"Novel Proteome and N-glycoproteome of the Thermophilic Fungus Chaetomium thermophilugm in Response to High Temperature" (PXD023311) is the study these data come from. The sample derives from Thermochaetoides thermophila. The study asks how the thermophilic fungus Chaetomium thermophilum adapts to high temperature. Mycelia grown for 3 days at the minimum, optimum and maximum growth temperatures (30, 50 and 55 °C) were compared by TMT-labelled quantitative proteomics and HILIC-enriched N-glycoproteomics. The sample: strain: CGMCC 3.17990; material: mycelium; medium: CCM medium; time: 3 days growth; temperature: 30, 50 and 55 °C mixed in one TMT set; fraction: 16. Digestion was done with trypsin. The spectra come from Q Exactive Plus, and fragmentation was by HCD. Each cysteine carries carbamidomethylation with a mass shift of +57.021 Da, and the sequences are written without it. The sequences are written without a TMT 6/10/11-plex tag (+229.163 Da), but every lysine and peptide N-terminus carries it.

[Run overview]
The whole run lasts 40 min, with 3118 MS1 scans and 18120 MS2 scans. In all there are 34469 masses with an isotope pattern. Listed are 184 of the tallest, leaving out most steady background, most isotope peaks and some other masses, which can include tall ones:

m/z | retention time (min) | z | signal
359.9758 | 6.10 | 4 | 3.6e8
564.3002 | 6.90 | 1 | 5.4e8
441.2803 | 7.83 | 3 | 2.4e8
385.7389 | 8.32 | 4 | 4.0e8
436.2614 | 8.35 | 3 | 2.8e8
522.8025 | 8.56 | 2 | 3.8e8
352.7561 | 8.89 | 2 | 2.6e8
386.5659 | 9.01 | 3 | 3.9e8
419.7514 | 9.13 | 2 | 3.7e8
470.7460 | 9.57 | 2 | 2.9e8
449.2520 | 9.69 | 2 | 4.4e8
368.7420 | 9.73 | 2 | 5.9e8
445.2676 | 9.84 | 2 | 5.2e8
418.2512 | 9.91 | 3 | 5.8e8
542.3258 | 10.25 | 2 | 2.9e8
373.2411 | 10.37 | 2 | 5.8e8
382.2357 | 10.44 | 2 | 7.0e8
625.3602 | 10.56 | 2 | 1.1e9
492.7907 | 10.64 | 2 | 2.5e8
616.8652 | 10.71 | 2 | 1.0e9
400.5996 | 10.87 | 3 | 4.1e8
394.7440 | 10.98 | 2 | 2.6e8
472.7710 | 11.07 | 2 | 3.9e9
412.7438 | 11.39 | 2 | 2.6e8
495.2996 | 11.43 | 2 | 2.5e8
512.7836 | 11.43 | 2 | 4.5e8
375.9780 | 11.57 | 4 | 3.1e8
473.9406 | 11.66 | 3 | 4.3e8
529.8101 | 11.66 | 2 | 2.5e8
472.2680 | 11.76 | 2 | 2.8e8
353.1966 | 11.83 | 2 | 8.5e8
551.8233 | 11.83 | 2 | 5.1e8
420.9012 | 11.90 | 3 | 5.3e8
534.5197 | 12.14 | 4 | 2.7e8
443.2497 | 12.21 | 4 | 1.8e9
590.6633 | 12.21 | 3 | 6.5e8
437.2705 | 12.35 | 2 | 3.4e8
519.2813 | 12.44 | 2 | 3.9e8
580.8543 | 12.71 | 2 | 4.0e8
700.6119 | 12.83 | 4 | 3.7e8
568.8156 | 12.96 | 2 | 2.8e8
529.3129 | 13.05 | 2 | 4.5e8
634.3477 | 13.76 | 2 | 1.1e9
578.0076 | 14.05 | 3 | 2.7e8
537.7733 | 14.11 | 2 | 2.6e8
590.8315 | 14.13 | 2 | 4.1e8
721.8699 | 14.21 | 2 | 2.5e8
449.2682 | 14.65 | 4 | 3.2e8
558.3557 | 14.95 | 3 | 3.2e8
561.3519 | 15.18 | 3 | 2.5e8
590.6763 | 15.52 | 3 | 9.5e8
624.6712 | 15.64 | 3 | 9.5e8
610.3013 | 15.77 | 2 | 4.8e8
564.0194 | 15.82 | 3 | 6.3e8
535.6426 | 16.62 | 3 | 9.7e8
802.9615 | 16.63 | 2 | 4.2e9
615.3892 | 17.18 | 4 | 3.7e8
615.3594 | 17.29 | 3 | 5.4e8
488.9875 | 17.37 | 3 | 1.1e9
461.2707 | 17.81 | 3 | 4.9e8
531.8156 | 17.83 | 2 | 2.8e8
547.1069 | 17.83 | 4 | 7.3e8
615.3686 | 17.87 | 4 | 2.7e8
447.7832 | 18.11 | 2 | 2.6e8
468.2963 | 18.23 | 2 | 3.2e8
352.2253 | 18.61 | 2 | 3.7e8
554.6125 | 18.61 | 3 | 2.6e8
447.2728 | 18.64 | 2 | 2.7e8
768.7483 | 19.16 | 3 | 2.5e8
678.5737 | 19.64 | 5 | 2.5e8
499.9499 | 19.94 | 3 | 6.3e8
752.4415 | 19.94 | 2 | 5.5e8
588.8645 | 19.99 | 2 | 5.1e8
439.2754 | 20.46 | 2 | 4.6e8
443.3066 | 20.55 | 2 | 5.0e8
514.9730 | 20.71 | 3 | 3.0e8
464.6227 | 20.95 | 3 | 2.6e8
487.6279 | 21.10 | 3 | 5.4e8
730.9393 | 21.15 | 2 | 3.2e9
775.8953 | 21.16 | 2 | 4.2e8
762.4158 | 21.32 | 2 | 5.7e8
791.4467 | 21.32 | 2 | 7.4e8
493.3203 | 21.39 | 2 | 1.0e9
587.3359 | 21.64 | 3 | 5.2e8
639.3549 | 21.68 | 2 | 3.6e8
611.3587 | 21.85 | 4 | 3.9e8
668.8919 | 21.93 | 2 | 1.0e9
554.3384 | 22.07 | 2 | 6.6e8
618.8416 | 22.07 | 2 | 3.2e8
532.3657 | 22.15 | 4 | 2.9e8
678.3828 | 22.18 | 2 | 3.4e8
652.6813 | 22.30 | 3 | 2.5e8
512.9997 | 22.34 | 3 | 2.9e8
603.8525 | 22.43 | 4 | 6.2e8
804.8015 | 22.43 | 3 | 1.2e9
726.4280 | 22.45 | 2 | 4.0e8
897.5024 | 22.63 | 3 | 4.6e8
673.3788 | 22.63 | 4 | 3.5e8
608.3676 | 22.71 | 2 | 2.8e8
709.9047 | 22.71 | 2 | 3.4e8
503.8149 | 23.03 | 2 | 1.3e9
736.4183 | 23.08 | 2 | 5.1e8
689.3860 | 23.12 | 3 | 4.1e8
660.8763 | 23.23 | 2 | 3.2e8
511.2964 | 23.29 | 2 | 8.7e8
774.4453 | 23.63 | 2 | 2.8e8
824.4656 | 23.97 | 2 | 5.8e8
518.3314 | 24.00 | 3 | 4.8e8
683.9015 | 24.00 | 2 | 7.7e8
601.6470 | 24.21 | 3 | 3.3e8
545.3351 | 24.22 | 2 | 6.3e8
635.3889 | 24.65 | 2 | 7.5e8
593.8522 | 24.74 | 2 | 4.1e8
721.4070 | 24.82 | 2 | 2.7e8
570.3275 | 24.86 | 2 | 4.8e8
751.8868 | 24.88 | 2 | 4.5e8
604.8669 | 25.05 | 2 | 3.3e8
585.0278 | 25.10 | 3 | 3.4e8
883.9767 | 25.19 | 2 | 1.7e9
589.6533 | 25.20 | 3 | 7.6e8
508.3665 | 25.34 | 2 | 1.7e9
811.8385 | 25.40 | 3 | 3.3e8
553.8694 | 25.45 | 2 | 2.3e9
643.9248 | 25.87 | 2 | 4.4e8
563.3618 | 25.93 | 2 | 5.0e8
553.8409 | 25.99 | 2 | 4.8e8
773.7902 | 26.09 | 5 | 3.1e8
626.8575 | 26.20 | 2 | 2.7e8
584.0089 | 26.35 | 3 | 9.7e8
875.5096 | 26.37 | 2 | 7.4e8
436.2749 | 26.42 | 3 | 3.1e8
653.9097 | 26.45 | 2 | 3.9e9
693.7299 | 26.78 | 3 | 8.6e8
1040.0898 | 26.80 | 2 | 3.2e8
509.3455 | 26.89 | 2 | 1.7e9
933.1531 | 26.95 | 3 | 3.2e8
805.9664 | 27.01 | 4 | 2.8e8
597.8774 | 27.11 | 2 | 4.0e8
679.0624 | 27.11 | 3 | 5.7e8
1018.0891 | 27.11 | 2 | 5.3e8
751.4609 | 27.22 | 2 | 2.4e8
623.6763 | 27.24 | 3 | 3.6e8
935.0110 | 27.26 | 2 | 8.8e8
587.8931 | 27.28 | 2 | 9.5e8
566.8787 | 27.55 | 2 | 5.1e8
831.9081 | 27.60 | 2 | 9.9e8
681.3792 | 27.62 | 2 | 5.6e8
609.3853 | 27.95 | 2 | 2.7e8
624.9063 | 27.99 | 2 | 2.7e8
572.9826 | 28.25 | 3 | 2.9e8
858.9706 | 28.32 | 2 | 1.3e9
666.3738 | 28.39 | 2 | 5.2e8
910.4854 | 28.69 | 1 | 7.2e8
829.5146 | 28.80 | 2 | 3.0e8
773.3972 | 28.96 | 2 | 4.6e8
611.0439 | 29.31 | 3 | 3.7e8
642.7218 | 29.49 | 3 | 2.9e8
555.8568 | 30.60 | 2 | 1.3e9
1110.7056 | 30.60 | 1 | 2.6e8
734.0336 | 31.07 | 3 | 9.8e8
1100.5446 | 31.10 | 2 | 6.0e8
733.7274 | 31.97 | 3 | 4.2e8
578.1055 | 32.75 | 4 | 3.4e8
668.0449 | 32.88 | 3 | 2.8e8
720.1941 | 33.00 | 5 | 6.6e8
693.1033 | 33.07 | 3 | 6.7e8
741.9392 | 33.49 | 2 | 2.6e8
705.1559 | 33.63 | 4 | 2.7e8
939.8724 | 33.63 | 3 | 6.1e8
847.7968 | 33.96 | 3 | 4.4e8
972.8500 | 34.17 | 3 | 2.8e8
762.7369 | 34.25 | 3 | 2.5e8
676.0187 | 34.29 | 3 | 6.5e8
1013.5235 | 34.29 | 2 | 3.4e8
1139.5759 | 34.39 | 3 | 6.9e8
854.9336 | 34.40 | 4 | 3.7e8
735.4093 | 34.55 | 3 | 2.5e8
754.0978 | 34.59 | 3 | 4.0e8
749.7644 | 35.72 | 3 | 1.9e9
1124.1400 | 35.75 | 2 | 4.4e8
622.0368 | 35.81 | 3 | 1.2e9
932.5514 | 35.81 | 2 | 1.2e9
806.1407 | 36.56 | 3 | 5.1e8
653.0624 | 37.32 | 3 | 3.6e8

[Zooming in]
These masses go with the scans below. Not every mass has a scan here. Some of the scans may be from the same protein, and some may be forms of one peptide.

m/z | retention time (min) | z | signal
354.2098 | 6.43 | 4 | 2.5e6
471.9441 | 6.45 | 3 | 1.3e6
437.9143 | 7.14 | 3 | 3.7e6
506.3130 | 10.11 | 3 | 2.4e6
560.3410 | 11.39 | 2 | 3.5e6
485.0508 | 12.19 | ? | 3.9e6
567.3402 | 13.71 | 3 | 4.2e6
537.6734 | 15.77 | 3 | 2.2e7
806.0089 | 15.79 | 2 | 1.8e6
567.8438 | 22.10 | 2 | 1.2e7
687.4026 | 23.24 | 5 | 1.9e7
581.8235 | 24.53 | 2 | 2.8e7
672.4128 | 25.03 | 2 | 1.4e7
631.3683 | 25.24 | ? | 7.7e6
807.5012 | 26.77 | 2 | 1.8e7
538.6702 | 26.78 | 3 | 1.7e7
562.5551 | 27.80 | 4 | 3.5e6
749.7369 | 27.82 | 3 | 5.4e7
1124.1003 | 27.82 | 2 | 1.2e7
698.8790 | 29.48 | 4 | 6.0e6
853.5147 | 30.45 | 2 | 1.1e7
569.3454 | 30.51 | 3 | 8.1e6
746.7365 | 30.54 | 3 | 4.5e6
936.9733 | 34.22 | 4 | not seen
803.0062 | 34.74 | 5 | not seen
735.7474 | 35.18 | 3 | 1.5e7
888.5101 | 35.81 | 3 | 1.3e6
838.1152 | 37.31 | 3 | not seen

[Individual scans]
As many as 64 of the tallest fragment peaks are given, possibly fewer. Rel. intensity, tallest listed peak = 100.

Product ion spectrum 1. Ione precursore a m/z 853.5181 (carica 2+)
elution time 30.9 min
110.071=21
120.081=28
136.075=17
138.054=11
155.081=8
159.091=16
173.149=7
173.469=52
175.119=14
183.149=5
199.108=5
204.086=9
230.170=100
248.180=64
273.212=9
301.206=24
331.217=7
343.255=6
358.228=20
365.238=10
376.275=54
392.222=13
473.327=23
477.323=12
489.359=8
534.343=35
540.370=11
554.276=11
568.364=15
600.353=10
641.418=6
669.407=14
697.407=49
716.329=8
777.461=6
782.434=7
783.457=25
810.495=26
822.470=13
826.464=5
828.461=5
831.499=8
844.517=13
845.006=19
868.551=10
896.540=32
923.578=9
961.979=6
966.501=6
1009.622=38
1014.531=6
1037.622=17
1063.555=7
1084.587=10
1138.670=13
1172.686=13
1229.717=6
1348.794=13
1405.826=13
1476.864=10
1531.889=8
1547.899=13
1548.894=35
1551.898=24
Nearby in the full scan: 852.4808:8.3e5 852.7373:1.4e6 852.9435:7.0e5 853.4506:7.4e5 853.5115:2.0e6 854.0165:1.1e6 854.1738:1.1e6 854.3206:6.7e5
Fragment matches: y1 +K = 376.275, y2 +T = 477.323, y3 +G = 534.343, y4 +Y = 697.407, y5 +I = 810.495, y6 +L = 923.578, y7 +N = 1037.622, y8 +T = 1138.670, y10 +PL = 1348.794, y11 +G = 1405.826, b1 +A = 301.206, b2 +G = 358.228, b4 +PL = 568.364, b5 +T = 669.407, b6 +N = 783.457, b7 +L = 896.540, b8 +I = 1009.622, b9 +Y = 1172.686, b10 +G = 1229.717, a1 = 273.212, a4 = 540.370, a5 = 641.418, parent-H2O^2+ = 844.517, parent-NH3^2+ = 845.006, int(GP) = 155.081, immonium Y = 136.075, cleaved tag = 230.170
Proposed sequence: AGPLTNLIYGTK (confident)
Source protein: NIPSNAP domain-containing protein (CTHT_0010700, G0S0N9, Chaetomium thermophilum)

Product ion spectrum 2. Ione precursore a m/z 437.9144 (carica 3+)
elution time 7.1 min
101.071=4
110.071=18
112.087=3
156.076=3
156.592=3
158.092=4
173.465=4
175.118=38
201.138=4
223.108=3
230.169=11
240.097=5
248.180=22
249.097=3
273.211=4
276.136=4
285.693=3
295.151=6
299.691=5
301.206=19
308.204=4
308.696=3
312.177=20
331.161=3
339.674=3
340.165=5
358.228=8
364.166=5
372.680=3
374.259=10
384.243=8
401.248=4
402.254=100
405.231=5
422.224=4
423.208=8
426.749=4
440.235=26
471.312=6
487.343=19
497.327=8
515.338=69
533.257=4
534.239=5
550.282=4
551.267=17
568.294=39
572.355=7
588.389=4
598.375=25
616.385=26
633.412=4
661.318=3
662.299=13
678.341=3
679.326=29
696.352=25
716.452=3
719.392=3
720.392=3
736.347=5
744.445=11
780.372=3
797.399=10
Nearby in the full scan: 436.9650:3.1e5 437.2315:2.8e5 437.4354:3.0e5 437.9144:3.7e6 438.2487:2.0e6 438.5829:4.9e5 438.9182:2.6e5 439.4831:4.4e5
Fragment matches: y1 +R = 175.118, y2 +H = 312.177, y2^2+ = 156.592, y3 +Q = 440.235, y4 +Q = 568.294, y5 +Q = 696.352, y6 +T = 797.399, b1 +A = 301.206, b2 +T = 402.254, b3 +L = 515.338, b4 +T = 616.385, b5 +Q = 744.445, y1-NH3 = 158.092, y2-NH3 = 295.151, y3-H2O = 422.224, y3-NH3 = 423.208, y4-H2O = 550.282, y4-NH3 = 551.267, y4-NH3^2+ = 276.136, y5-NH3 = 679.326, y5-NH3^2+ = 340.165, y6-NH3 = 780.372, b2-H2O = 384.243, b3-H2O = 497.327, b4-H2O = 598.375, a1 = 273.211, a2 = 374.259, a3 = 487.343, a4 = 588.389, a5 = 716.452, immonium Q = 101.071, immonium H = 110.071, immonium R-NH3 = 112.087, cleaved tag = 230.169
Proposed sequence: ATLTQQQHR (confident)
Source protein: NIPSNAP domain-containing protein (CTHT_0010700, G0S0N9, Chaetomium thermophilum)

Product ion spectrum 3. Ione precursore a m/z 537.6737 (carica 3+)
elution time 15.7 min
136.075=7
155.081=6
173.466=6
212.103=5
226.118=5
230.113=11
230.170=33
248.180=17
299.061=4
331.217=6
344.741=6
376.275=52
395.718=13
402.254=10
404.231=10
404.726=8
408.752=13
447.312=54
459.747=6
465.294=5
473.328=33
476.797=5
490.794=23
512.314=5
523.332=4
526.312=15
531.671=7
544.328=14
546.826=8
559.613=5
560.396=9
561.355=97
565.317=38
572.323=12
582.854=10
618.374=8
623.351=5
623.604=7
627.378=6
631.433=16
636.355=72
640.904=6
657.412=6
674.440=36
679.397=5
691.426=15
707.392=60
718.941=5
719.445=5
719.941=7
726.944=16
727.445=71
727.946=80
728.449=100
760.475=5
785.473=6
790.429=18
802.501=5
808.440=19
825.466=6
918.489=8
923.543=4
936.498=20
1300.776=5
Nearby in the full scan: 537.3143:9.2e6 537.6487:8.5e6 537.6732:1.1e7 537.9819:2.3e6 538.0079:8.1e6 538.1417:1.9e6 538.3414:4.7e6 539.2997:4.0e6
Fragment matches: y1 +K = 376.275, y2 +A = 447.312, y3 +L = 560.396, y4 +A = 631.433, y5 +E = 760.475, y6 +Y = 923.543, y7^2+ +K = 640.904, b1 +T = 331.217, b2^2+ +K = 344.741, b4^2+ +YE = 490.794, b5^2+ +A = 526.312, b6^2+ +L = 582.854, b7^2+ +A = 618.374, parent-H2O^3+ = 531.671, immonium Y = 136.075, cleaved tag = 230.170
Proposed sequence: TKYEALAK (confident)
Source protein: Uncharacterized protein (CTHT_0011900, G0S106, Chaetomium thermophilum)
Probable co-eluting peptide: TAYAATQINAK, charge 3, m/z 537.32; its peaks: b2 = 402.254, y3 = 561.355, b3 = 565.317, b4 = 636.355, y4 = 674.440, b5 = 707.392, y5 = 802.501, b6 = 808.440, b7 = 936.498

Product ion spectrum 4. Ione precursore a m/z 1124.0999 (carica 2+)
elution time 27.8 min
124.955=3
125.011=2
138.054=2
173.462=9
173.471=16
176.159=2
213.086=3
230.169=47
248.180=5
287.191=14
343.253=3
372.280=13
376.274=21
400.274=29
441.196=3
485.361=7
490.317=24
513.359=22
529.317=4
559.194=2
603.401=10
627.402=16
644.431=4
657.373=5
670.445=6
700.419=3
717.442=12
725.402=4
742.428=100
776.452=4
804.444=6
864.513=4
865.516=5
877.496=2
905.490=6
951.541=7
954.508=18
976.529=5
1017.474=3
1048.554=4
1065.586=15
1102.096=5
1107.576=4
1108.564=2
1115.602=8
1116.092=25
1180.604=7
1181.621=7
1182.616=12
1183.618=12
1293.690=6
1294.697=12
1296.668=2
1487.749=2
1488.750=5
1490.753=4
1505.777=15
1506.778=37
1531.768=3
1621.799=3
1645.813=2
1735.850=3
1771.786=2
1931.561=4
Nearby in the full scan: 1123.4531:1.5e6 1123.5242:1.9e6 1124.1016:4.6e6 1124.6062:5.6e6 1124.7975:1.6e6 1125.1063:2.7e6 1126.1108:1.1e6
Fragment matches: y1 +K = 376.274, y2 +N = 490.317, y3 +I = 603.401, y4 +N = 717.442, y5 +F = 864.513, y6 +S = 951.541, y7 +N = 1065.586, y8 +D = 1180.604, y9 +I = 1293.690, y11 +PD = 1505.777, b1 +G = 287.191, b2 +L = 400.274, b3 +I = 513.359, b4 +N = 627.402, b5 +D = 742.428, b7 +PD = 954.508, b9 +ID = 1182.616, b10 +N = 1296.668, y4-NH3 = 700.419, y7-NH3 = 1048.554, y11-NH3 = 1488.750, b5-NH3 = 725.402, a2 = 372.280, a3 = 485.361, int(DP) = 213.086, int(DPDI) = 441.196, cleaved tag = 230.169, b9 isotope = 1183.618
Proposed sequence: GLINDPDIDNSFNINK (confident)
Source protein: Phospho-2-dehydro-3-deoxyheptonate aldolase (CTHT_0059500, G0SES1, Chaetomium thermophilum)

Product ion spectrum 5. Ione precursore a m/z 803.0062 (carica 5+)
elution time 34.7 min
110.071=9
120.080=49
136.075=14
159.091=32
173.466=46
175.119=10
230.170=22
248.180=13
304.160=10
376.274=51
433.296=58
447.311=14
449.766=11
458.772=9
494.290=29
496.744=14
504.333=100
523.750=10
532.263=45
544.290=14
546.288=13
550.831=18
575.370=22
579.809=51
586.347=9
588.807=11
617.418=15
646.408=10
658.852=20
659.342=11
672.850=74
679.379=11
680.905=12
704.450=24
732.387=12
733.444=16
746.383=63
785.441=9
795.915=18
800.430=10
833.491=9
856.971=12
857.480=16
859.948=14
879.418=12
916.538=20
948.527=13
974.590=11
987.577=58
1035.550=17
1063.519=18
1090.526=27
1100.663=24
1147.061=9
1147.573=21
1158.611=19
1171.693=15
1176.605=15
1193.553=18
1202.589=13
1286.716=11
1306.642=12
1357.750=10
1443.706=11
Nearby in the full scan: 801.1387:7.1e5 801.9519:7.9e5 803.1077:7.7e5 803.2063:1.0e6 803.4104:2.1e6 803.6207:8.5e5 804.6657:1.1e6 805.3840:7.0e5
Fragment matches: y1 +R = 175.119, y2 +E = 304.160, y4 +LE = 546.288, y7 +FAD = 879.418, y9 +WQ = 1193.553, y10 +L = 1306.642, y11 +H = 1443.706, y18^2+ = 1090.526, y19^2+ +I = 1147.061, b8^2+ = 544.290, b9 +A = 1158.611, b9^2+ = 579.809, b10^2+ +W = 672.850, b11^2+ +F = 746.383, b12^2+ +V = 795.915, b13^2+ +Q = 859.948, y20-NH3^2+ = 1202.589, immonium H = 110.071, immonium F = 120.080, immonium W = 159.091, cleaved tag = 230.170
Proposed sequence: REVMEGVGAWFVQIGDLNTVHHLWQFADLEER (probable)
Source protein: NIPSNAP domain-containing protein (CTHT_0010700, G0S0N9, Chaetomium thermophilum)

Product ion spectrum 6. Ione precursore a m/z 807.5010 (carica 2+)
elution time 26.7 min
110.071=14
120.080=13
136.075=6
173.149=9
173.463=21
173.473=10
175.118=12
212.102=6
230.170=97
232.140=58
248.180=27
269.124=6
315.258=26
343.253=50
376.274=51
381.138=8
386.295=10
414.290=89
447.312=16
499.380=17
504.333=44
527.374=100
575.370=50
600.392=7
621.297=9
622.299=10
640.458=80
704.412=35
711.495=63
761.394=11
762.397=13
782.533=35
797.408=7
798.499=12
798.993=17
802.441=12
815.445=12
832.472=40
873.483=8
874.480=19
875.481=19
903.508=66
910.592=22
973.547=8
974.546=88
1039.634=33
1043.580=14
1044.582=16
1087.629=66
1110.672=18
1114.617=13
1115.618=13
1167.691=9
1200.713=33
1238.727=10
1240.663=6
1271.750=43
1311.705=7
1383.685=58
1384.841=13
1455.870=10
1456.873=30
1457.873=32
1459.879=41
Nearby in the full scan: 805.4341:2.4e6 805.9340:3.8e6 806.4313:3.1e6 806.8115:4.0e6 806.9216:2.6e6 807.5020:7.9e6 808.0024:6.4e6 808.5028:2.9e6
Fragment matches: y1 +K = 376.274, y2 +A = 447.312, y3 +G = 504.333, y4 +A = 575.370, y5 +E = 704.412, y6 +Q = 832.472, y7 +A = 903.508, y8 +A = 974.546, y9 +L = 1087.629, y10 +I = 1200.713, y11 +A = 1271.750, b1 +L = 343.253, b2 +A = 414.290, b3 +I = 527.374, b4 +L = 640.458, b5 +A = 711.495, b6 +A = 782.533, b7 +Q = 910.592, b8 +E = 1039.634, b9 +A = 1110.672, b10 +G = 1167.691, b11 +A = 1238.727, y6-NH3 = 815.445, a1 = 315.258, a2 = 386.295, a3 = 499.380, parent-H2O^2+ = 798.499, parent-NH3^2+ = 798.993, cleaved tag = 230.170
Proposed sequence: LAILAAQEAGAK (confident)
Source protein: 3-hydroxyisobutyrate dehydrogenase (CTHT_0036890, G0S7M8, Chaetomium thermophilum)

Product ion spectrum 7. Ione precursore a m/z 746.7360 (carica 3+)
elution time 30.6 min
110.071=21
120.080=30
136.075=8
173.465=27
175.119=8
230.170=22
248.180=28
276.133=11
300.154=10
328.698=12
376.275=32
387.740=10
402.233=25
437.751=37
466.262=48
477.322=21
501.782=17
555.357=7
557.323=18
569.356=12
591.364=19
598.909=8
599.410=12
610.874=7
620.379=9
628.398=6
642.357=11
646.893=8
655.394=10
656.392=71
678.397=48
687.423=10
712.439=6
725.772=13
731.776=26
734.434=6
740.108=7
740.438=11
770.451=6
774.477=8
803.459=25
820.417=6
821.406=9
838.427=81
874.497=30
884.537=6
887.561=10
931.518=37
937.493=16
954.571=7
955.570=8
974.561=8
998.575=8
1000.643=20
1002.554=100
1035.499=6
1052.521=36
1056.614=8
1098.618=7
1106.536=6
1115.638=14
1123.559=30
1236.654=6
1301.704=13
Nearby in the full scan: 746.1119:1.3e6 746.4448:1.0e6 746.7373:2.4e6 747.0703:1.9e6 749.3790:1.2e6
Fragment matches: y1 +K = 376.275, y2 +T = 477.322, y3 +N = 591.364, y4 +S = 678.397, y5 +C = 838.427, y6 +V = 937.493, y7 +D = 1052.521, y8 +A = 1123.559, b3 +NVN = 557.323, b4 +V = 656.392, b5 +F = 803.459, b6 +A = 874.497, b7 +G = 931.518, b8 +A = 1002.554, b9 +I = 1115.638, b11 +AD = 1301.704, y5-H2O = 820.417, y5-NH3 = 821.406, y7-NH3 = 1035.499, y8-NH3 = 1106.536, b9-NH3 = 1098.618, a4 = 628.398, a8 = 974.561, int(FAG) = 276.133, int(IAD) = 300.154, immonium F = 120.080, cleaved tag = 230.170
Proposed sequence: NVNVFAGAIADVCSNTK (confident)
Source protein: Uncharacterized protein (CTHT_0011900, G0S106, Chaetomium thermophilum)

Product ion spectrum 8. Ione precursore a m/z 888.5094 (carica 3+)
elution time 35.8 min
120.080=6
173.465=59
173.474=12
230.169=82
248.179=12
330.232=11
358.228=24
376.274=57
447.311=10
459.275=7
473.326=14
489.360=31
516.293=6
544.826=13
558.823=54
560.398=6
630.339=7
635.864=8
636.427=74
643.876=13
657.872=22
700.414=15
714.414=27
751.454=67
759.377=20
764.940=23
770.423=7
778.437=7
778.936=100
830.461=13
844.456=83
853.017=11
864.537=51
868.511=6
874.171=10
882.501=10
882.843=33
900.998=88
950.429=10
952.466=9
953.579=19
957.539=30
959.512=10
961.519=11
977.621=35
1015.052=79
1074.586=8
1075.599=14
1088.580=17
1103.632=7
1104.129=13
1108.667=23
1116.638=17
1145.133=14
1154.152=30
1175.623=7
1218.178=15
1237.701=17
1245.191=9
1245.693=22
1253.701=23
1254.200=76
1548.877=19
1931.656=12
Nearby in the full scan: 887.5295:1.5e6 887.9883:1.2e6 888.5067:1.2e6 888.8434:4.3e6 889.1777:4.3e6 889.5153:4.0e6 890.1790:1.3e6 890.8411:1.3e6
Fragment matches: -
Proposed sequence: no peptide assigned
Some peaks fit a peptide that may have been co-isolated: QTGNEKPTLEMLLDFLK, charge 3, m/z 888.84; its peaks: y1 = 376.274, b2 = 459.275, y2 = 489.360, b4 = 630.339, y3 = 636.427, y4 = 751.454, y5 = 864.537, y6 = 977.621, y7 = 1108.667, b6 = 1116.638, y8 = 1237.701

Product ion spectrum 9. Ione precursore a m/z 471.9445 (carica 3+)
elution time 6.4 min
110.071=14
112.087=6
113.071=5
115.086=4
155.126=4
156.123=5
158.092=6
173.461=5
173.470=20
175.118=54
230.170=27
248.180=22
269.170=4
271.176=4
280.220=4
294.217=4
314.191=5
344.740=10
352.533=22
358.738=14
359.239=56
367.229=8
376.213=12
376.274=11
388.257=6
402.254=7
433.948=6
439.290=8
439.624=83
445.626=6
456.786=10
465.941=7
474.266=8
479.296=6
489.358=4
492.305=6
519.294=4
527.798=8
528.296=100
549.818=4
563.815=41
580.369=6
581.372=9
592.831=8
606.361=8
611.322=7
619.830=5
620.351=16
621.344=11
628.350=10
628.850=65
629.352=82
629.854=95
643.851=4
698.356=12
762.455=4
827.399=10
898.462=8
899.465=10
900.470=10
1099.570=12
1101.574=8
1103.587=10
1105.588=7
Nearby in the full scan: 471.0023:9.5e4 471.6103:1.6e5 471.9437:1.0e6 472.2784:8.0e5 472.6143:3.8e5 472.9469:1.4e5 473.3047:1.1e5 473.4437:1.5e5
Fragment matches: y1 +R = 175.118, y3 +AL = 359.239, y4 +D = 474.266, y5 +H = 611.322, y6 +S = 698.356, y7 +E = 827.399, b1^2+ +K = 294.217, b2^2+ +E = 358.738, b3^2+ +S = 402.254, b5^2+ +HD = 528.296, b6^2+ +A = 563.815, b7^2+ +L = 620.351, y1-NH3 = 158.092, y2-NH3 = 271.176, b5-H2O^2+ = 519.294, parent-H2O^3+ = 465.941, immonium H = 110.071, immonium R-NH3 = 112.087, cleaved tag = 230.170
Proposed sequence: KESHDALR (confident)
Source protein: Transmembrane GTPase-like protein (CTHT_0026580, G0S6K9, Chaetomium thermophilum)

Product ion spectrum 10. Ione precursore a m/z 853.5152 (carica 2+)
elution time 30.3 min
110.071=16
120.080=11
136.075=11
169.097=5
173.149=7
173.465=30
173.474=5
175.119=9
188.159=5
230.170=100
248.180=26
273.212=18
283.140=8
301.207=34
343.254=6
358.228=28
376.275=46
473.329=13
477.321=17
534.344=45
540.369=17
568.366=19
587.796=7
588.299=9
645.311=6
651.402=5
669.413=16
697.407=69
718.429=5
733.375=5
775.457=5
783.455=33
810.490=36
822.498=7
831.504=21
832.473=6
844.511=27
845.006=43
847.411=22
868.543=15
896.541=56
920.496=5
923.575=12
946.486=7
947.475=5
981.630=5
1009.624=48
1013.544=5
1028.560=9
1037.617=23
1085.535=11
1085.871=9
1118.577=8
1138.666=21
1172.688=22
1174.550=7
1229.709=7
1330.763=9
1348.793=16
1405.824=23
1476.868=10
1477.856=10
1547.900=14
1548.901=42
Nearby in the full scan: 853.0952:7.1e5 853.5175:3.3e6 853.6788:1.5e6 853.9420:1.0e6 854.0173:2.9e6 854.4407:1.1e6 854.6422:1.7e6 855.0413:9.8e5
Same precursor as scan 1. Shared peaks include scan 1's y3, y4, y5, y6, y7, y8, y10 and y11.
Fragment matches: y1 +K = 376.275, y2 +T = 477.321, y3 +G = 534.344, y4 +Y = 697.407, y5 +I = 810.490, y6 +L = 923.575, y7 +N = 1037.617, y8 +T = 1138.666, y10 +PL = 1348.793, y11 +G = 1405.824, b1 +A = 301.207, b2 +G = 358.228, b4 +PL = 568.366, b5 +T = 669.413, b6 +N = 783.455, b7 +L = 896.541, b8 +I = 1009.624, b9 +Y = 1172.688, b10 +G = 1229.709, b11 +T = 1330.763, b5-H2O = 651.402, a1 = 273.212, a4 = 540.369, a7 = 868.543, a8 = 981.630, parent-H2O^2+ = 844.511, parent-NH3^2+ = 845.006, immonium Y = 136.075, cleaved tag = 230.170
Proposed sequence: AGPLTNLIYGTK (confident)
Source protein: NIPSNAP domain-containing protein (CTHT_0010700, G0S0N9, Chaetomium thermophilum)

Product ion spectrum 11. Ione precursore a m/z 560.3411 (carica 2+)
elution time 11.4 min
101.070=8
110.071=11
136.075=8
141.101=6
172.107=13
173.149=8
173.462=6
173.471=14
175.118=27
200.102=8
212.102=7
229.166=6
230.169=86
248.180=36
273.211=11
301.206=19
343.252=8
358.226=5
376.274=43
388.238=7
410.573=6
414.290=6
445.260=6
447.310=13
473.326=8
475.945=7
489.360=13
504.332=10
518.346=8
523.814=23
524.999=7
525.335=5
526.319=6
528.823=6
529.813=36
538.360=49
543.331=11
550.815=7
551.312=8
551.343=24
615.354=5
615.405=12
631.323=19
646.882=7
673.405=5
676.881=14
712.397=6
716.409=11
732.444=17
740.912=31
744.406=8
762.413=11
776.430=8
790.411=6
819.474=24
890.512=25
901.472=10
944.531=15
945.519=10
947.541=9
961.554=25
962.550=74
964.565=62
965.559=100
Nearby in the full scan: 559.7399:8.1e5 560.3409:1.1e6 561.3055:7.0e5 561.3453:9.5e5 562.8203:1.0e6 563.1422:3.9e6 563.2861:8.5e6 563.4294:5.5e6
Fragment matches: y1 +K = 376.274, y2 +L = 489.360, y5 +GGE = 732.444, y6 +S = 819.474, b1 +A = 301.206, b2 +S = 388.238, b3 +G = 445.260, b5 +GE = 631.323, b6 +L = 744.406, a1 = 273.211, a6 = 716.409, cleaved tag = 230.169
Proposed sequence: ASGGELK (probable)
Source protein: UDP-galactose transporter homolog 1 (CTHT_0025500, G0S5Z8, Chaetomium thermophilum)

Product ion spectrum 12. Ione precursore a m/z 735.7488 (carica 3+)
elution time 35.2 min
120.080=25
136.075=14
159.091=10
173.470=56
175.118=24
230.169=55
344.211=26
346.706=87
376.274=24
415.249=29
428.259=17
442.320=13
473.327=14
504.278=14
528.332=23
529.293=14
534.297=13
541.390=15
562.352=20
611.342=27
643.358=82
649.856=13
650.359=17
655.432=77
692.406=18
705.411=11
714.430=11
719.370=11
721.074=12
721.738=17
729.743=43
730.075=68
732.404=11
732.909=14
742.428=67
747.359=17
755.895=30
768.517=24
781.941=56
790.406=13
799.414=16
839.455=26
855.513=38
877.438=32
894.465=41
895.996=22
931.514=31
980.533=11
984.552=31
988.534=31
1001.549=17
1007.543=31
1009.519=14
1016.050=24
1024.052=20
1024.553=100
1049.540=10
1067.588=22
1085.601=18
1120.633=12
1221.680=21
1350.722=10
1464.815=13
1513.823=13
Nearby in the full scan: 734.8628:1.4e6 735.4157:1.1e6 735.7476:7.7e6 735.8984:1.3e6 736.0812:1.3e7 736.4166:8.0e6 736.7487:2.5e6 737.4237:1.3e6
Fragment matches: y1 +R = 175.118, y3 +CK = 692.406, y3^2+ = 346.706, y5 +SD = 894.465, y6 +L = 1007.543, y6^2+ = 504.278, y7 +L = 1120.633, y8 +T = 1221.680, y8^2+ = 611.342, y9 +E = 1350.722, y10^2+ +L = 732.404, y11^2+ +V = 781.941, y12^2+ +D = 839.455, y13^2+ +I = 895.996, y14^2+ +A = 931.514, b1 +N = 344.211, b2 +A = 415.249, b3 +I = 528.332, b4 +D = 643.358, b5 +V = 742.428, b6 +L = 855.513, b7 +E = 984.552, b8 +T = 1085.601, b12 = 1513.823, y4-NH3 = 790.406, y5-NH3 = 877.438, b8-H2O = 1067.588, a5 = 714.430, parent-H2O^3+ = 729.743, parent-NH3^3+ = 730.075, cleaved tag = 230.169, y10^2+ isotope = 732.909
Proposed sequence: NAIDVLETLLSDCKR (confident)
Source protein: Uncharacterized protein (CTHT_0052080, G0SDK2, Chaetomium thermophilum)

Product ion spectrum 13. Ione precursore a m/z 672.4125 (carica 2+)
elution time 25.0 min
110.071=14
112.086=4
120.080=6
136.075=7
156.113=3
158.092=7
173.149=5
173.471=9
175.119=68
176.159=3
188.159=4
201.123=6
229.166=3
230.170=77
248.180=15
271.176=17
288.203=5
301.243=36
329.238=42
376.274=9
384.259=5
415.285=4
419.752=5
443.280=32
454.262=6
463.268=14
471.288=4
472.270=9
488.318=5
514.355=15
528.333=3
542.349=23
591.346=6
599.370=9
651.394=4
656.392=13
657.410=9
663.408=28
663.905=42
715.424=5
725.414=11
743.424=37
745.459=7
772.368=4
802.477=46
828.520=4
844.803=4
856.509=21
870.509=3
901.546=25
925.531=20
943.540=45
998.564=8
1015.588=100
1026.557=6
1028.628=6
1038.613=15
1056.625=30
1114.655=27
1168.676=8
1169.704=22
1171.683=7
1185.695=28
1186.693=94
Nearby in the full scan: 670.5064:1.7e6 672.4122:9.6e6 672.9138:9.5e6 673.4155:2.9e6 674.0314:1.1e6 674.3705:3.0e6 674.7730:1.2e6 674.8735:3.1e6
Fragment matches: y1 +R = 175.119, y2 +L = 288.203, y4 +SL = 488.318, y7 +GSI = 745.459, y8 +G = 802.477, y9 +V = 901.546, y10 +N = 1015.588, b1 +V = 329.238, b2 +N = 443.280, b3 +V = 542.349, b4 +G = 599.370, b5 +G = 656.392, b6 +S = 743.424, b7 +I = 856.509, b8 +S = 943.540, b9 +L = 1056.625, b10 +L = 1169.704, y1-NH3 = 158.092, y2-NH3 = 271.176, y3-NH3 = 384.259, y4-NH3 = 471.288, y10-NH3 = 998.564, b6-H2O = 725.414, b8-H2O = 925.531, b9-H2O = 1038.613, a1 = 301.243, a2 = 415.285, a3 = 514.355, a9 = 1028.628, parent-H2O^2+ = 663.408, parent-NH3^2+ = 663.905, int(SI) = 201.123, immonium R-NH3 = 112.086, cleaved tag = 230.170
Proposed sequence: VNVGGSISLLR (confident)
Source protein: UDP-glucose 4-epimerase (CTHT_0037640, G0S804, Chaetomium thermophilum)

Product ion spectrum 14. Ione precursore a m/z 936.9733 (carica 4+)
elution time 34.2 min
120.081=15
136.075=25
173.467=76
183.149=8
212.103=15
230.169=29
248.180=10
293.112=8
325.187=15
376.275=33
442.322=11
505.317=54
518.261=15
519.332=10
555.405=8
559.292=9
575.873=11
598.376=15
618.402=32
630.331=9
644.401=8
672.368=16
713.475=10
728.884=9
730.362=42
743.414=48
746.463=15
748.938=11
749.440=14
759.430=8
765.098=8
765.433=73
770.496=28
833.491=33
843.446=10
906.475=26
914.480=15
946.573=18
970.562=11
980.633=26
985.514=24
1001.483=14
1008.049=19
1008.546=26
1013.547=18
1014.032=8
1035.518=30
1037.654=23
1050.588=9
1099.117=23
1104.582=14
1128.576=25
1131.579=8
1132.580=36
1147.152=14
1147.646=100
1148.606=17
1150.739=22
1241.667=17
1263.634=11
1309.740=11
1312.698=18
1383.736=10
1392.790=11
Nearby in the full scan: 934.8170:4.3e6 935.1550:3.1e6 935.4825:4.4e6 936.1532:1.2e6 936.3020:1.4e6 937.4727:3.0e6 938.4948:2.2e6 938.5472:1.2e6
Fragment matches: y1 +K = 376.275, y2 +E = 505.317, y3 +I = 618.402, y4 +Q = 746.463, y5 +S = 833.491, y6 +L = 946.573, y10 = 1392.790, b3 +VDD = 559.292, b4 +A = 630.331, b5 +I = 743.414, b6 +Y = 906.475, b7 +E = 1035.518, b8 +L = 1148.606, b9 +D = 1263.634, immonium Y = 136.075, cleaved tag = 230.169
Proposed sequence: VDDAIYELDSTMQAGNQNASPSYVLSQIEK (probable)
Source protein: Uncharacterized protein (CTHT_0011900, G0S106, Chaetomium thermophilum)

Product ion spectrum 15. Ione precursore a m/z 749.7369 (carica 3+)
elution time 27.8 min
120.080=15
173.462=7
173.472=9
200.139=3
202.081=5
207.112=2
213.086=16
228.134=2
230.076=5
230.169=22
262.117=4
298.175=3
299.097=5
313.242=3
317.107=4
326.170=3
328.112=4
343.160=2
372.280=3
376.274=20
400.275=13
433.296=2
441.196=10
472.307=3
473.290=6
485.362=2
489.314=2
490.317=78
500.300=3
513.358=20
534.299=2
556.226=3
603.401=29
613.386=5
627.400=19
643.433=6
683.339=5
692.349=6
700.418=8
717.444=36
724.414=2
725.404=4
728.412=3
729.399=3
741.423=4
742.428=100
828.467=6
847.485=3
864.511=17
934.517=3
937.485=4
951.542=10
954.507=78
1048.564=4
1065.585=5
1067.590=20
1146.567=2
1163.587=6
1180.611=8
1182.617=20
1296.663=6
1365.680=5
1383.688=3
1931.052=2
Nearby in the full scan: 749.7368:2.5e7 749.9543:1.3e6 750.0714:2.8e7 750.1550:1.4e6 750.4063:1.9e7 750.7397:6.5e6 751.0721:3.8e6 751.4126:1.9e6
Same neutral mass as scan 4, in a different charge state and at about the same time. The peaks in common include scan 4's y1, y2, y3, y4, y5, y6, y7 and y8.
Fragment matches: y1 +K = 376.274, y2 +N = 490.317, y3 +I = 603.401, y4 +N = 717.444, y5 +F = 864.511, y6 +S = 951.542, y7 +N = 1065.585, y8 +D = 1180.611, b2 +GL = 400.275, b3 +I = 513.358, b4 +N = 627.400, b5 +D = 742.428, b7 +PD = 954.507, b8 +I = 1067.590, b9 +D = 1182.617, b10 +N = 1296.663, b11 +S = 1383.688, y2-H2O = 472.307, y2-NH3 = 473.290, y4-NH3 = 700.418, y5-NH3 = 847.485, y6-NH3 = 934.517, y7-NH3 = 1048.564, y8-NH3 = 1163.587, b5-H2O = 724.414, b5-NH3 = 725.404, b7-NH3 = 937.485, b11-H2O = 1365.680, a2 = 372.280, a3 = 485.362, int(IN-CO) = 200.139, int(NS) = 202.081, int(DP) = 213.086, int(IN) = 228.134, int(ND) = 230.076, int(FN) = 262.117, int(DNS-H2O) = 299.097, int(DNS) = 317.107, int(PDI) = 326.170, int(DPD) = 328.112, int(IND) = 343.160, int(DPDI) = 441.196, immonium F = 120.080, cleaved tag = 230.169
Proposed sequence: GLINDPDIDNSFNINK (confident)
Source protein: Phospho-2-dehydro-3-deoxyheptonate aldolase (CTHT_0059500, G0SES1, Chaetomium thermophilum)

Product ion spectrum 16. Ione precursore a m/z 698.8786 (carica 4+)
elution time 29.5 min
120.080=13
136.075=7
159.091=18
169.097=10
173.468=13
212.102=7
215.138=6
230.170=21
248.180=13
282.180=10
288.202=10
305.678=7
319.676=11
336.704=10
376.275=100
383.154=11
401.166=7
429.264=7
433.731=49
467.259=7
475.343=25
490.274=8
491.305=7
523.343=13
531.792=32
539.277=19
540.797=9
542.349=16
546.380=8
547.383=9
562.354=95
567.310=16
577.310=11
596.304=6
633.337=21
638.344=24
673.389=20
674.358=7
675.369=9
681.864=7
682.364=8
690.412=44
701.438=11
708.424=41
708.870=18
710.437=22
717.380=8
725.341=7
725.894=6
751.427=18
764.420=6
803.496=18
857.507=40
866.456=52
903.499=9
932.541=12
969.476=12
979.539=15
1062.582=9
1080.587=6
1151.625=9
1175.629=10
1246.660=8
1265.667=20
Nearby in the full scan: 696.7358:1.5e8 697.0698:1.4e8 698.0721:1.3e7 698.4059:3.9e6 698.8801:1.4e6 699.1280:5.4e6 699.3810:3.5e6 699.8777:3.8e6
Fragment matches: y1 +K = 376.275, y2 +W = 562.354, y3 +Q = 690.412, y4 +L = 803.496, y5 +E = 932.541, y7 +NE = 1175.629, y8 +A = 1246.660, y11^2+ +PAL = 764.420, b3 +HGD = 539.277, b4 +V = 638.344, b4^2+ = 319.676, b5 +L = 751.427, b6 +D = 866.456, b6^2+ = 433.731, b7 +L = 979.539, b7^2+ = 490.274, b8 +T = 1080.587, b8^2+ = 540.797, b9 +A = 1151.625, b10 +N = 1265.667, b10^2+ = 633.337, b11^2+ +P = 681.864, b12^2+ +A = 717.380, y3-NH3 = 673.389, b8-H2O = 1062.582, b8-H2O^2+ = 531.792, b9-H2O^2+ = 567.310, b12-NH3^2+ = 708.870, int(PA) = 169.097, int(NP) = 212.102, int(LT) = 215.138, int(PAL) = 282.180, int(PALAN) = 467.259, int(PALANE) = 596.304, immonium W = 159.091, cleaved tag = 230.170, b11^2+ isotope = 682.364
Proposed sequence: HGDVLDLTANPALANEELQWK (confident)
Source protein: UDP-glucose 4-epimerase (CTHT_0037640, G0S804, Chaetomium thermophilum)

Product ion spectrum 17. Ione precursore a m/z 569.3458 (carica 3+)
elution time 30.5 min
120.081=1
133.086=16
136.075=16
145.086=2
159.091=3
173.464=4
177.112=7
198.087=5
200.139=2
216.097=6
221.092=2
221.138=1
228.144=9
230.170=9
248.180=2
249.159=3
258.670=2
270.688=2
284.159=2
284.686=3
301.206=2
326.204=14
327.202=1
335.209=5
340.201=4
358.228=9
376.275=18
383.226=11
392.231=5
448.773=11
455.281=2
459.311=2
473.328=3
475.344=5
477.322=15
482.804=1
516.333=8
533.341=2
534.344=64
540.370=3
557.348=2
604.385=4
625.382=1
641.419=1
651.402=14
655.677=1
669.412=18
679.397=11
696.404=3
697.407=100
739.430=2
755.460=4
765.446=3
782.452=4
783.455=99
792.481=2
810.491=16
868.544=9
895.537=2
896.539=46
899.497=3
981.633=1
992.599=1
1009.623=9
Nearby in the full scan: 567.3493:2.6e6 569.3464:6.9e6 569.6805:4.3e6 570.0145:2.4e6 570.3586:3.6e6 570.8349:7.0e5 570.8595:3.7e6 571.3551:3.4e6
Same neutral mass as scan 10, at another charge and at about the same time. The peaks in common include scan 10's b6, b7, b8, y1, y2, y3, y4 and y5.
Fragment matches: y1 +K = 376.275, y2 +T = 477.322, y3 +G = 534.344, y4 +Y = 697.407, y5 +I = 810.491, b1 +A = 301.206, b2 +G = 358.228, b3 +P = 455.281, b5 +LT = 669.412, b6 +N = 783.455, b7 +L = 896.539, b8 +I = 1009.623, y2-H2O = 459.311, y3-H2O = 516.333, y3-H2O^2+ = 258.670, y4-H2O = 679.397, y4-H2O^2+ = 340.201, y5-H2O = 792.481, b5-H2O = 651.402, b6-H2O = 765.446, b8-NH3 = 992.599, a5 = 641.419, a6 = 755.460, a7 = 868.544, a8 = 981.633, int(TN-H2O) = 198.087, int(TN) = 216.097, int(YG) = 221.092, immonium Y = 136.075, cleaved tag = 230.170
Proposed sequence: AGPLTNLIYGTK (confident)
Source protein: NIPSNAP domain-containing protein (CTHT_0010700, G0S0N9, Chaetomium thermophilum)

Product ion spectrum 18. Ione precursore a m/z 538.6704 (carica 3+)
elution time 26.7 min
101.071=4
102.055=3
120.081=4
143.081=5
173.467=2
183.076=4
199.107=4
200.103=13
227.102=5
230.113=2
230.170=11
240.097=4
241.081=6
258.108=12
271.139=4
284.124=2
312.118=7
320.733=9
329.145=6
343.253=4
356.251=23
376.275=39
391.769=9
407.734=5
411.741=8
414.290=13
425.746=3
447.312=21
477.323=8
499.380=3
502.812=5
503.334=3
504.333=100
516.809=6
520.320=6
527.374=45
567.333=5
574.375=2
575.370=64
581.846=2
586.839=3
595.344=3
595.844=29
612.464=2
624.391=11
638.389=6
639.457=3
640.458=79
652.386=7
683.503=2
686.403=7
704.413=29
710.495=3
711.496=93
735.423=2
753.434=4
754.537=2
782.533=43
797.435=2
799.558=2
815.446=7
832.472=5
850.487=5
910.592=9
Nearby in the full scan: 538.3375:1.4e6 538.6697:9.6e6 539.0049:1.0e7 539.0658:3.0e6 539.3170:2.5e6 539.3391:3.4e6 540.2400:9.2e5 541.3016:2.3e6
Same neutral mass as scan 6, in a different charge state and at about the same time. The peaks in common include scan 6's b6, b7, y1, y2, y3, y4, y5 and y6.
Fragment matches: y1 +K = 376.275, y2 +A = 447.312, y3 +G = 504.333, y4 +A = 575.370, y5 +E = 704.413, y6 +Q = 832.472, b1 +L = 343.253, b2 +A = 414.290, b3 +I = 527.374, b4 +L = 640.458, b5 +A = 711.496, b6 +A = 782.533, b7 +Q = 910.592, y5-H2O = 686.403, y6-NH3 = 815.446, y6-H2O^2+ = 407.734, a3 = 499.380, a4 = 612.464, a5 = 683.503, a6 = 754.537, int(AA) = 143.081, int(AQ) = 200.103, int(QE-CO) = 230.113, int(QE-H2O) = 240.097, int(QE) = 258.108, int(AAQ) = 271.139, int(AQE) = 329.145, immonium Q = 101.071, immonium E = 102.055, cleaved tag = 230.170
Proposed sequence: LAILAAQEAGAK (confident)
Source protein: 3-hydroxyisobutyrate dehydrogenase (CTHT_0036890, G0S7M8, Chaetomium thermophilum)

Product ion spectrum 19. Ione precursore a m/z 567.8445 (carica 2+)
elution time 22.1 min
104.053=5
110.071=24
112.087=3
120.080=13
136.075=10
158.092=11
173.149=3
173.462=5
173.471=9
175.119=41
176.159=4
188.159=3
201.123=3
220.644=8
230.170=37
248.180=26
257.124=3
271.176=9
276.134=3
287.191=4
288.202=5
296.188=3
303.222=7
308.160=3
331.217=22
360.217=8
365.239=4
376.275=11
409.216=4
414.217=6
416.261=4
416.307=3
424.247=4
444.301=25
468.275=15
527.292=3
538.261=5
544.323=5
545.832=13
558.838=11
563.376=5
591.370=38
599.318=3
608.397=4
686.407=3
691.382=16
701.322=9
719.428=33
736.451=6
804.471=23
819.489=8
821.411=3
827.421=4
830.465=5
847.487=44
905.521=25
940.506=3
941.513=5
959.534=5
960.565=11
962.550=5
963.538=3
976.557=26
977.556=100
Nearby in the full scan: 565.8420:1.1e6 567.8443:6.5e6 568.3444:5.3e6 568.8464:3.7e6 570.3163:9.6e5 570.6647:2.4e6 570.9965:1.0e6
Fragment matches: y1 +R = 175.119, y2 +I = 288.202, y3 +Q = 416.261, y4 +Q = 544.323, y5 +F = 691.382, y6 +I = 804.471, b1 +T = 331.217, b2 +I = 444.301, b3 +F = 591.370, b4 +Q = 719.428, b5 +Q = 847.487, b6 +I = 960.565, y1-NH3 = 158.092, y2-NH3 = 271.176, y4-NH3 = 527.292, b5-NH3 = 830.465, a1 = 303.222, a2 = 416.307, a3 = 563.376, a5 = 819.489, parent-H2O^2+ = 558.838, int(QQ) = 257.124, int(FQ) = 276.134, immonium R-NH3 = 112.087, immonium F = 120.080, cleaved tag = 230.170
Proposed sequence: TIFQQIR (confident)
Source protein: COP9 signalosome complex subunit 1 (CTHT_0024380, G0S5D1, Chaetomium thermophilum)

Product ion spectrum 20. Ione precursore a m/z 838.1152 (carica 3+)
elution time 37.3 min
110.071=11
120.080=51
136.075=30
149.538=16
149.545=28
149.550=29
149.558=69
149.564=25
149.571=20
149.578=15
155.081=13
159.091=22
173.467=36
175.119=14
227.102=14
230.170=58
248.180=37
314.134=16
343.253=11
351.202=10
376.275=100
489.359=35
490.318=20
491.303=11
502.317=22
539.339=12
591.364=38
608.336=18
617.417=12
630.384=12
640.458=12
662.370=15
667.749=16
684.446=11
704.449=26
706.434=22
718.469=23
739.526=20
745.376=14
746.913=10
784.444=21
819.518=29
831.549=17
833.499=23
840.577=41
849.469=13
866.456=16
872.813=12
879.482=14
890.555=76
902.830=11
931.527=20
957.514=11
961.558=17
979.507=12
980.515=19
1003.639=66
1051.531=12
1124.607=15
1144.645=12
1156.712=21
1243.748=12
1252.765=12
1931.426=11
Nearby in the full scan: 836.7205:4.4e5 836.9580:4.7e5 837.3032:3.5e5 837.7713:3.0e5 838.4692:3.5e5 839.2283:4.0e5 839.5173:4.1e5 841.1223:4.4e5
Fragment matches: y1 +K = 376.275, y2 +D = 491.303, y4 +GN = 662.370, y6 +GF = 866.456, y8 +NA = 1051.531, b6 = 784.444, b7 +F = 931.527, b9 +VN = 1144.645, immonium F = 120.080, cleaved tag = 230.170
Proposed sequence: NNLAAAFVNAFVNAGFGNDK (probable)
Source protein: 26S proteasome regulatory subunit RPN1 (CTHT_0033320, G0S5K9, Chaetomium thermophilum)

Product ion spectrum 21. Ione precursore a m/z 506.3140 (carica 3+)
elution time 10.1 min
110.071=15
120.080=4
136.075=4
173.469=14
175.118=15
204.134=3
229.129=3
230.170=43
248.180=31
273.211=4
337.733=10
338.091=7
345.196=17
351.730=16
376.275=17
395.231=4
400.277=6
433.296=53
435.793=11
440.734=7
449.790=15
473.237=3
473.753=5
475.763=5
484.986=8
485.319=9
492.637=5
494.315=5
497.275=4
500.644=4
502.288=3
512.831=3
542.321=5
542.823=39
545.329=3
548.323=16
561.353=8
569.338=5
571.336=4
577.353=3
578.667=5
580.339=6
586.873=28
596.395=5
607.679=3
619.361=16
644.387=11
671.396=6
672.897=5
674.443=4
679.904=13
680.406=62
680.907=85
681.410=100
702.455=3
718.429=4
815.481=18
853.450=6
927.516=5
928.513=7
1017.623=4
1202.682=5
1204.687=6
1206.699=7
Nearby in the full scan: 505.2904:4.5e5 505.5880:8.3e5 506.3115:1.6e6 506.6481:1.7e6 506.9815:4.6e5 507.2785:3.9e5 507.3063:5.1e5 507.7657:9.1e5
Fragment matches: y1 +K = 376.275, y2 +G = 433.296, y3 +N(deam) = 548.323, y4 +A = 619.361, y5 +V = 718.429, y6 +P = 815.481, y7^2+ +K = 586.873, b1 +D = 345.196, b2 +K = 702.455, b2^2+ = 351.730, b4^2+ +PV = 449.790, b6^2+ +AN(deam) = 542.823, b7^2+ +G = 571.336, parent-NH3^3+ = 500.644, cleaved tag = 230.170
Proposed sequence: DKPVAN(deam)GK (confident)
Source protein: 26S proteasome regulatory subunit RPN1 (CTHT_0033320, G0S5K9, Chaetomium thermophilum)

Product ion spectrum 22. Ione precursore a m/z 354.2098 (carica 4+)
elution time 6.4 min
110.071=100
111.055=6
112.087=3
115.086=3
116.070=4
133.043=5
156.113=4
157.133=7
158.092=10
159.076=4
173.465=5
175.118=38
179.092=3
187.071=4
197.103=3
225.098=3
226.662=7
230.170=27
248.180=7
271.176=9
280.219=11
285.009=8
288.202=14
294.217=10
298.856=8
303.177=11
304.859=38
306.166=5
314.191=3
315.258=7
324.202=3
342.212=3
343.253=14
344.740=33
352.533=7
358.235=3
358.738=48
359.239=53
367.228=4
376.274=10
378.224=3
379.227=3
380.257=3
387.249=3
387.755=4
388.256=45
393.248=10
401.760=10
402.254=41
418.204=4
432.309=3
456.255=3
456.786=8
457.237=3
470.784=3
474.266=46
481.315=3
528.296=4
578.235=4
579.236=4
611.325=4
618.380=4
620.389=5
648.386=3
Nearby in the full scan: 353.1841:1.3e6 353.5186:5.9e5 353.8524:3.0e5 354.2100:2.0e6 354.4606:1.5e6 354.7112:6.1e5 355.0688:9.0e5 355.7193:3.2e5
The same neutral mass as scan 9, in a different charge state and at about the same time. Recurring here: that scan's b1^2+, b2^2+, b3^2+, b5^2+, y1, y3, y4 and y5.
Fragment matches: y1 +R = 175.118, y2 +L = 288.202, y3 +A = 359.239, y4 +D = 474.266, y5 +H = 611.325, y5^2+ = 306.166, b1^2+ +K = 294.217, b2^2+ +E = 358.738, b3^2+ +S = 402.254, b4^2+ +H = 470.784, b4^3+ = 314.191, b5^2+ +D = 528.296, b5^3+ = 352.533, y1-NH3 = 158.092, y2-NH3 = 271.176, y3-NH3 = 342.212, y4-H2O = 456.255, y4-NH3 = 457.237, b3-H2O^2+ = 393.248, int(DA-CO) = 159.076, int(DA) = 187.071, int(SH-CO) = 197.103, int(SH) = 225.098, immonium H = 110.071, immonium R-NH3 = 112.087, cleaved tag = 230.170
Proposed sequence: KESHDALR (confident)
Source protein: Transmembrane GTPase-like protein (CTHT_0026580, G0S6K9, Chaetomium thermophilum)

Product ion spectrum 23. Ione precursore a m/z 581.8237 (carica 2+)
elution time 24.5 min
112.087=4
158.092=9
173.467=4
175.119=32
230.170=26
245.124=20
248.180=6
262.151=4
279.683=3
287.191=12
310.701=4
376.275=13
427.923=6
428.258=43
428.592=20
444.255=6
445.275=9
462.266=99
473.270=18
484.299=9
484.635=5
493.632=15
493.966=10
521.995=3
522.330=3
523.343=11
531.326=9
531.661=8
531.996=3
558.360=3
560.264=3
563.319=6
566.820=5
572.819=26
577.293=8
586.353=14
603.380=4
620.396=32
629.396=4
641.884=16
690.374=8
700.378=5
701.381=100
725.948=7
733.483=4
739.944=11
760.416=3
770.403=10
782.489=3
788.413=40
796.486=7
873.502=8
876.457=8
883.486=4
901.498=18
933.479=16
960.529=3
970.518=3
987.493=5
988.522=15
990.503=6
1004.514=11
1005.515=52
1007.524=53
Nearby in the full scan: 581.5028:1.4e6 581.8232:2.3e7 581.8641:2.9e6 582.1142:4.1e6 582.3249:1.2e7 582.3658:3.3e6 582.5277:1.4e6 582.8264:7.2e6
Fragment matches: y1 +R = 175.119, y2 +S = 262.151, y4 +SL = 462.266, y5 +D = 577.293, y6 +I = 690.374, y7 +W = 876.457, b1 +G = 287.191, b2 +W = 473.270, b3 +I = 586.353, b4 +D = 701.381, b5 +S = 788.413, b6 +L = 901.498, b7 +S = 988.522, y1-NH3 = 158.092, y2-NH3 = 245.124, y4-H2O = 444.255, y5-NH3 = 560.264, b5-H2O = 770.403, b6-H2O = 883.486, b7-H2O = 970.518, a2 = 445.275, a3 = 558.360, a5 = 760.416, a6 = 873.502, a7 = 960.529, parent-H2O^2+ = 572.819, immonium R-NH3 = 112.087, cleaved tag = 230.170
Proposed sequence: GWIDSLSR (confident)
Source protein: Uncharacterized protein (CTHT_0011900, G0S106, Chaetomium thermophilum)

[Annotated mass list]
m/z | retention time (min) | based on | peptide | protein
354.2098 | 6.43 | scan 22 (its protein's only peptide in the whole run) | KESHDALR | Transmembrane GTPase-like protein (G0S6K9) (rests on one peptide)
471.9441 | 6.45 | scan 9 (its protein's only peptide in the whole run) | KESHDALR | Transmembrane GTPase-like protein (G0S6K9) (rests on one peptide)
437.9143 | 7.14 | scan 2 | ATLTQQQHR | NIPSNAP domain-containing protein (G0S0N9)
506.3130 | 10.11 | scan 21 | DKPVAN(deam)GK | 26S proteasome regulatory subunit RPN1 (G0S5K9)
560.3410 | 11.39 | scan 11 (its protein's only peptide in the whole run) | ASGGELK | UDP-galactose transporter homolog 1 (G0S5Z8) (rests on one peptide)
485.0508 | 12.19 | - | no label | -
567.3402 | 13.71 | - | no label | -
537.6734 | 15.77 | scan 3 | TKYEALAK | Uncharacterized protein (G0S106)
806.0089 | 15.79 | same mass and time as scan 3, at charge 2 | TKYEALAK | Uncharacterized protein (G0S106)
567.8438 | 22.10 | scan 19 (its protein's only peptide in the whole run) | TIFQQIR | COP9 signalosome complex subunit 1 (G0S5D1) (rests on one peptide)
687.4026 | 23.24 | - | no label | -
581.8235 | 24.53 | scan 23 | GWIDSLSR | Uncharacterized protein (G0S106)
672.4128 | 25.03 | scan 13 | VNVGGSISLLR | UDP-glucose 4-epimerase (G0S804)
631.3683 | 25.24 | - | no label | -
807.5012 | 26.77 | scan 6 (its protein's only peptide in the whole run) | LAILAAQEAGAK | 3-hydroxyisobutyrate dehydrogenase (G0S7M8) (rests on one peptide)
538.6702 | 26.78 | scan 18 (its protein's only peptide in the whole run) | LAILAAQEAGAK | 3-hydroxyisobutyrate dehydrogenase (G0S7M8) (rests on one peptide)
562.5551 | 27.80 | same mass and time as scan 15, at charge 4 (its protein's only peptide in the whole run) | GLINDPDIDNSFNINK | Phospho-2-dehydro-3-deoxyheptonate aldolase (G0SES1) (rests on one peptide)
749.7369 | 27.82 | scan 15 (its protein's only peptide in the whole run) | GLINDPDIDNSFNINK | Phospho-2-dehydro-3-deoxyheptonate aldolase (G0SES1) (rests on one peptide)
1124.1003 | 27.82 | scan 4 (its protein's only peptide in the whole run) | GLINDPDIDNSFNINK | Phospho-2-dehydro-3-deoxyheptonate aldolase (G0SES1) (rests on one peptide)
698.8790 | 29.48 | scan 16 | HGDVLDLTANPALANEELQWK | UDP-glucose 4-epimerase (G0S804)
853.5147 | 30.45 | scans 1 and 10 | AGPLTNLIYGTK | NIPSNAP domain-containing protein (G0S0N9)
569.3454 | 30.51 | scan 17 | AGPLTNLIYGTK | NIPSNAP domain-containing protein (G0S0N9)
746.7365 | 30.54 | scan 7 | NVNVFAGAIADVCSNTK | Uncharacterized protein (G0S106)
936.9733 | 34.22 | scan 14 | VDDAIYELDSTMQAGNQNASPSYVLSQIEK | Uncharacterized protein (G0S106)
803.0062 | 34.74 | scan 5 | REVMEGVGAWFVQIGDLNTVHHLWQFADLEER | NIPSNAP domain-containing protein (G0S0N9)
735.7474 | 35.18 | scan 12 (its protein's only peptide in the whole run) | NAIDVLETLLSDCKR | Uncharacterized protein (G0SDK2) (rests on one peptide)
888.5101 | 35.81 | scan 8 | no label | -
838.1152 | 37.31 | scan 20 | NNLAAAFVNAFVNAGFGNDK | 26S proteasome regulatory subunit RPN1 (G0S5K9)

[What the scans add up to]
- Scans 1, 2, 5, 10 and 17: 3 peptides of NIPSNAP domain-containing protein (CTHT_0010700, G0S0N9, Chaetomium thermophilum). These scans cover residues 28-36, 109-120 and 283-314 of its 355 residues.
- Scans 3, 7, 14 and 23: 4 peptides of Uncharacterized protein (CTHT_0011900, G0S106, Chaetomium thermophilum). These scans cover residues 95-102, 445-452, 657-686 and 716-732 of its 1050 residues.
- Scans 13 and 16: 2 peptides of UDP-glucose 4-epimerase (CTHT_0037640, G0S804, Chaetomium thermophilum). These scans cover residues 105-115 and 314-334 of its 375 residues.
- Scans 20 and 21: 2 peptides of 26S proteasome regulatory subunit RPN1 (CTHT_0033320, G0S5K9, Chaetomium thermophilum). These scans cover residues 30-37 and 374-393 of its 902 residues.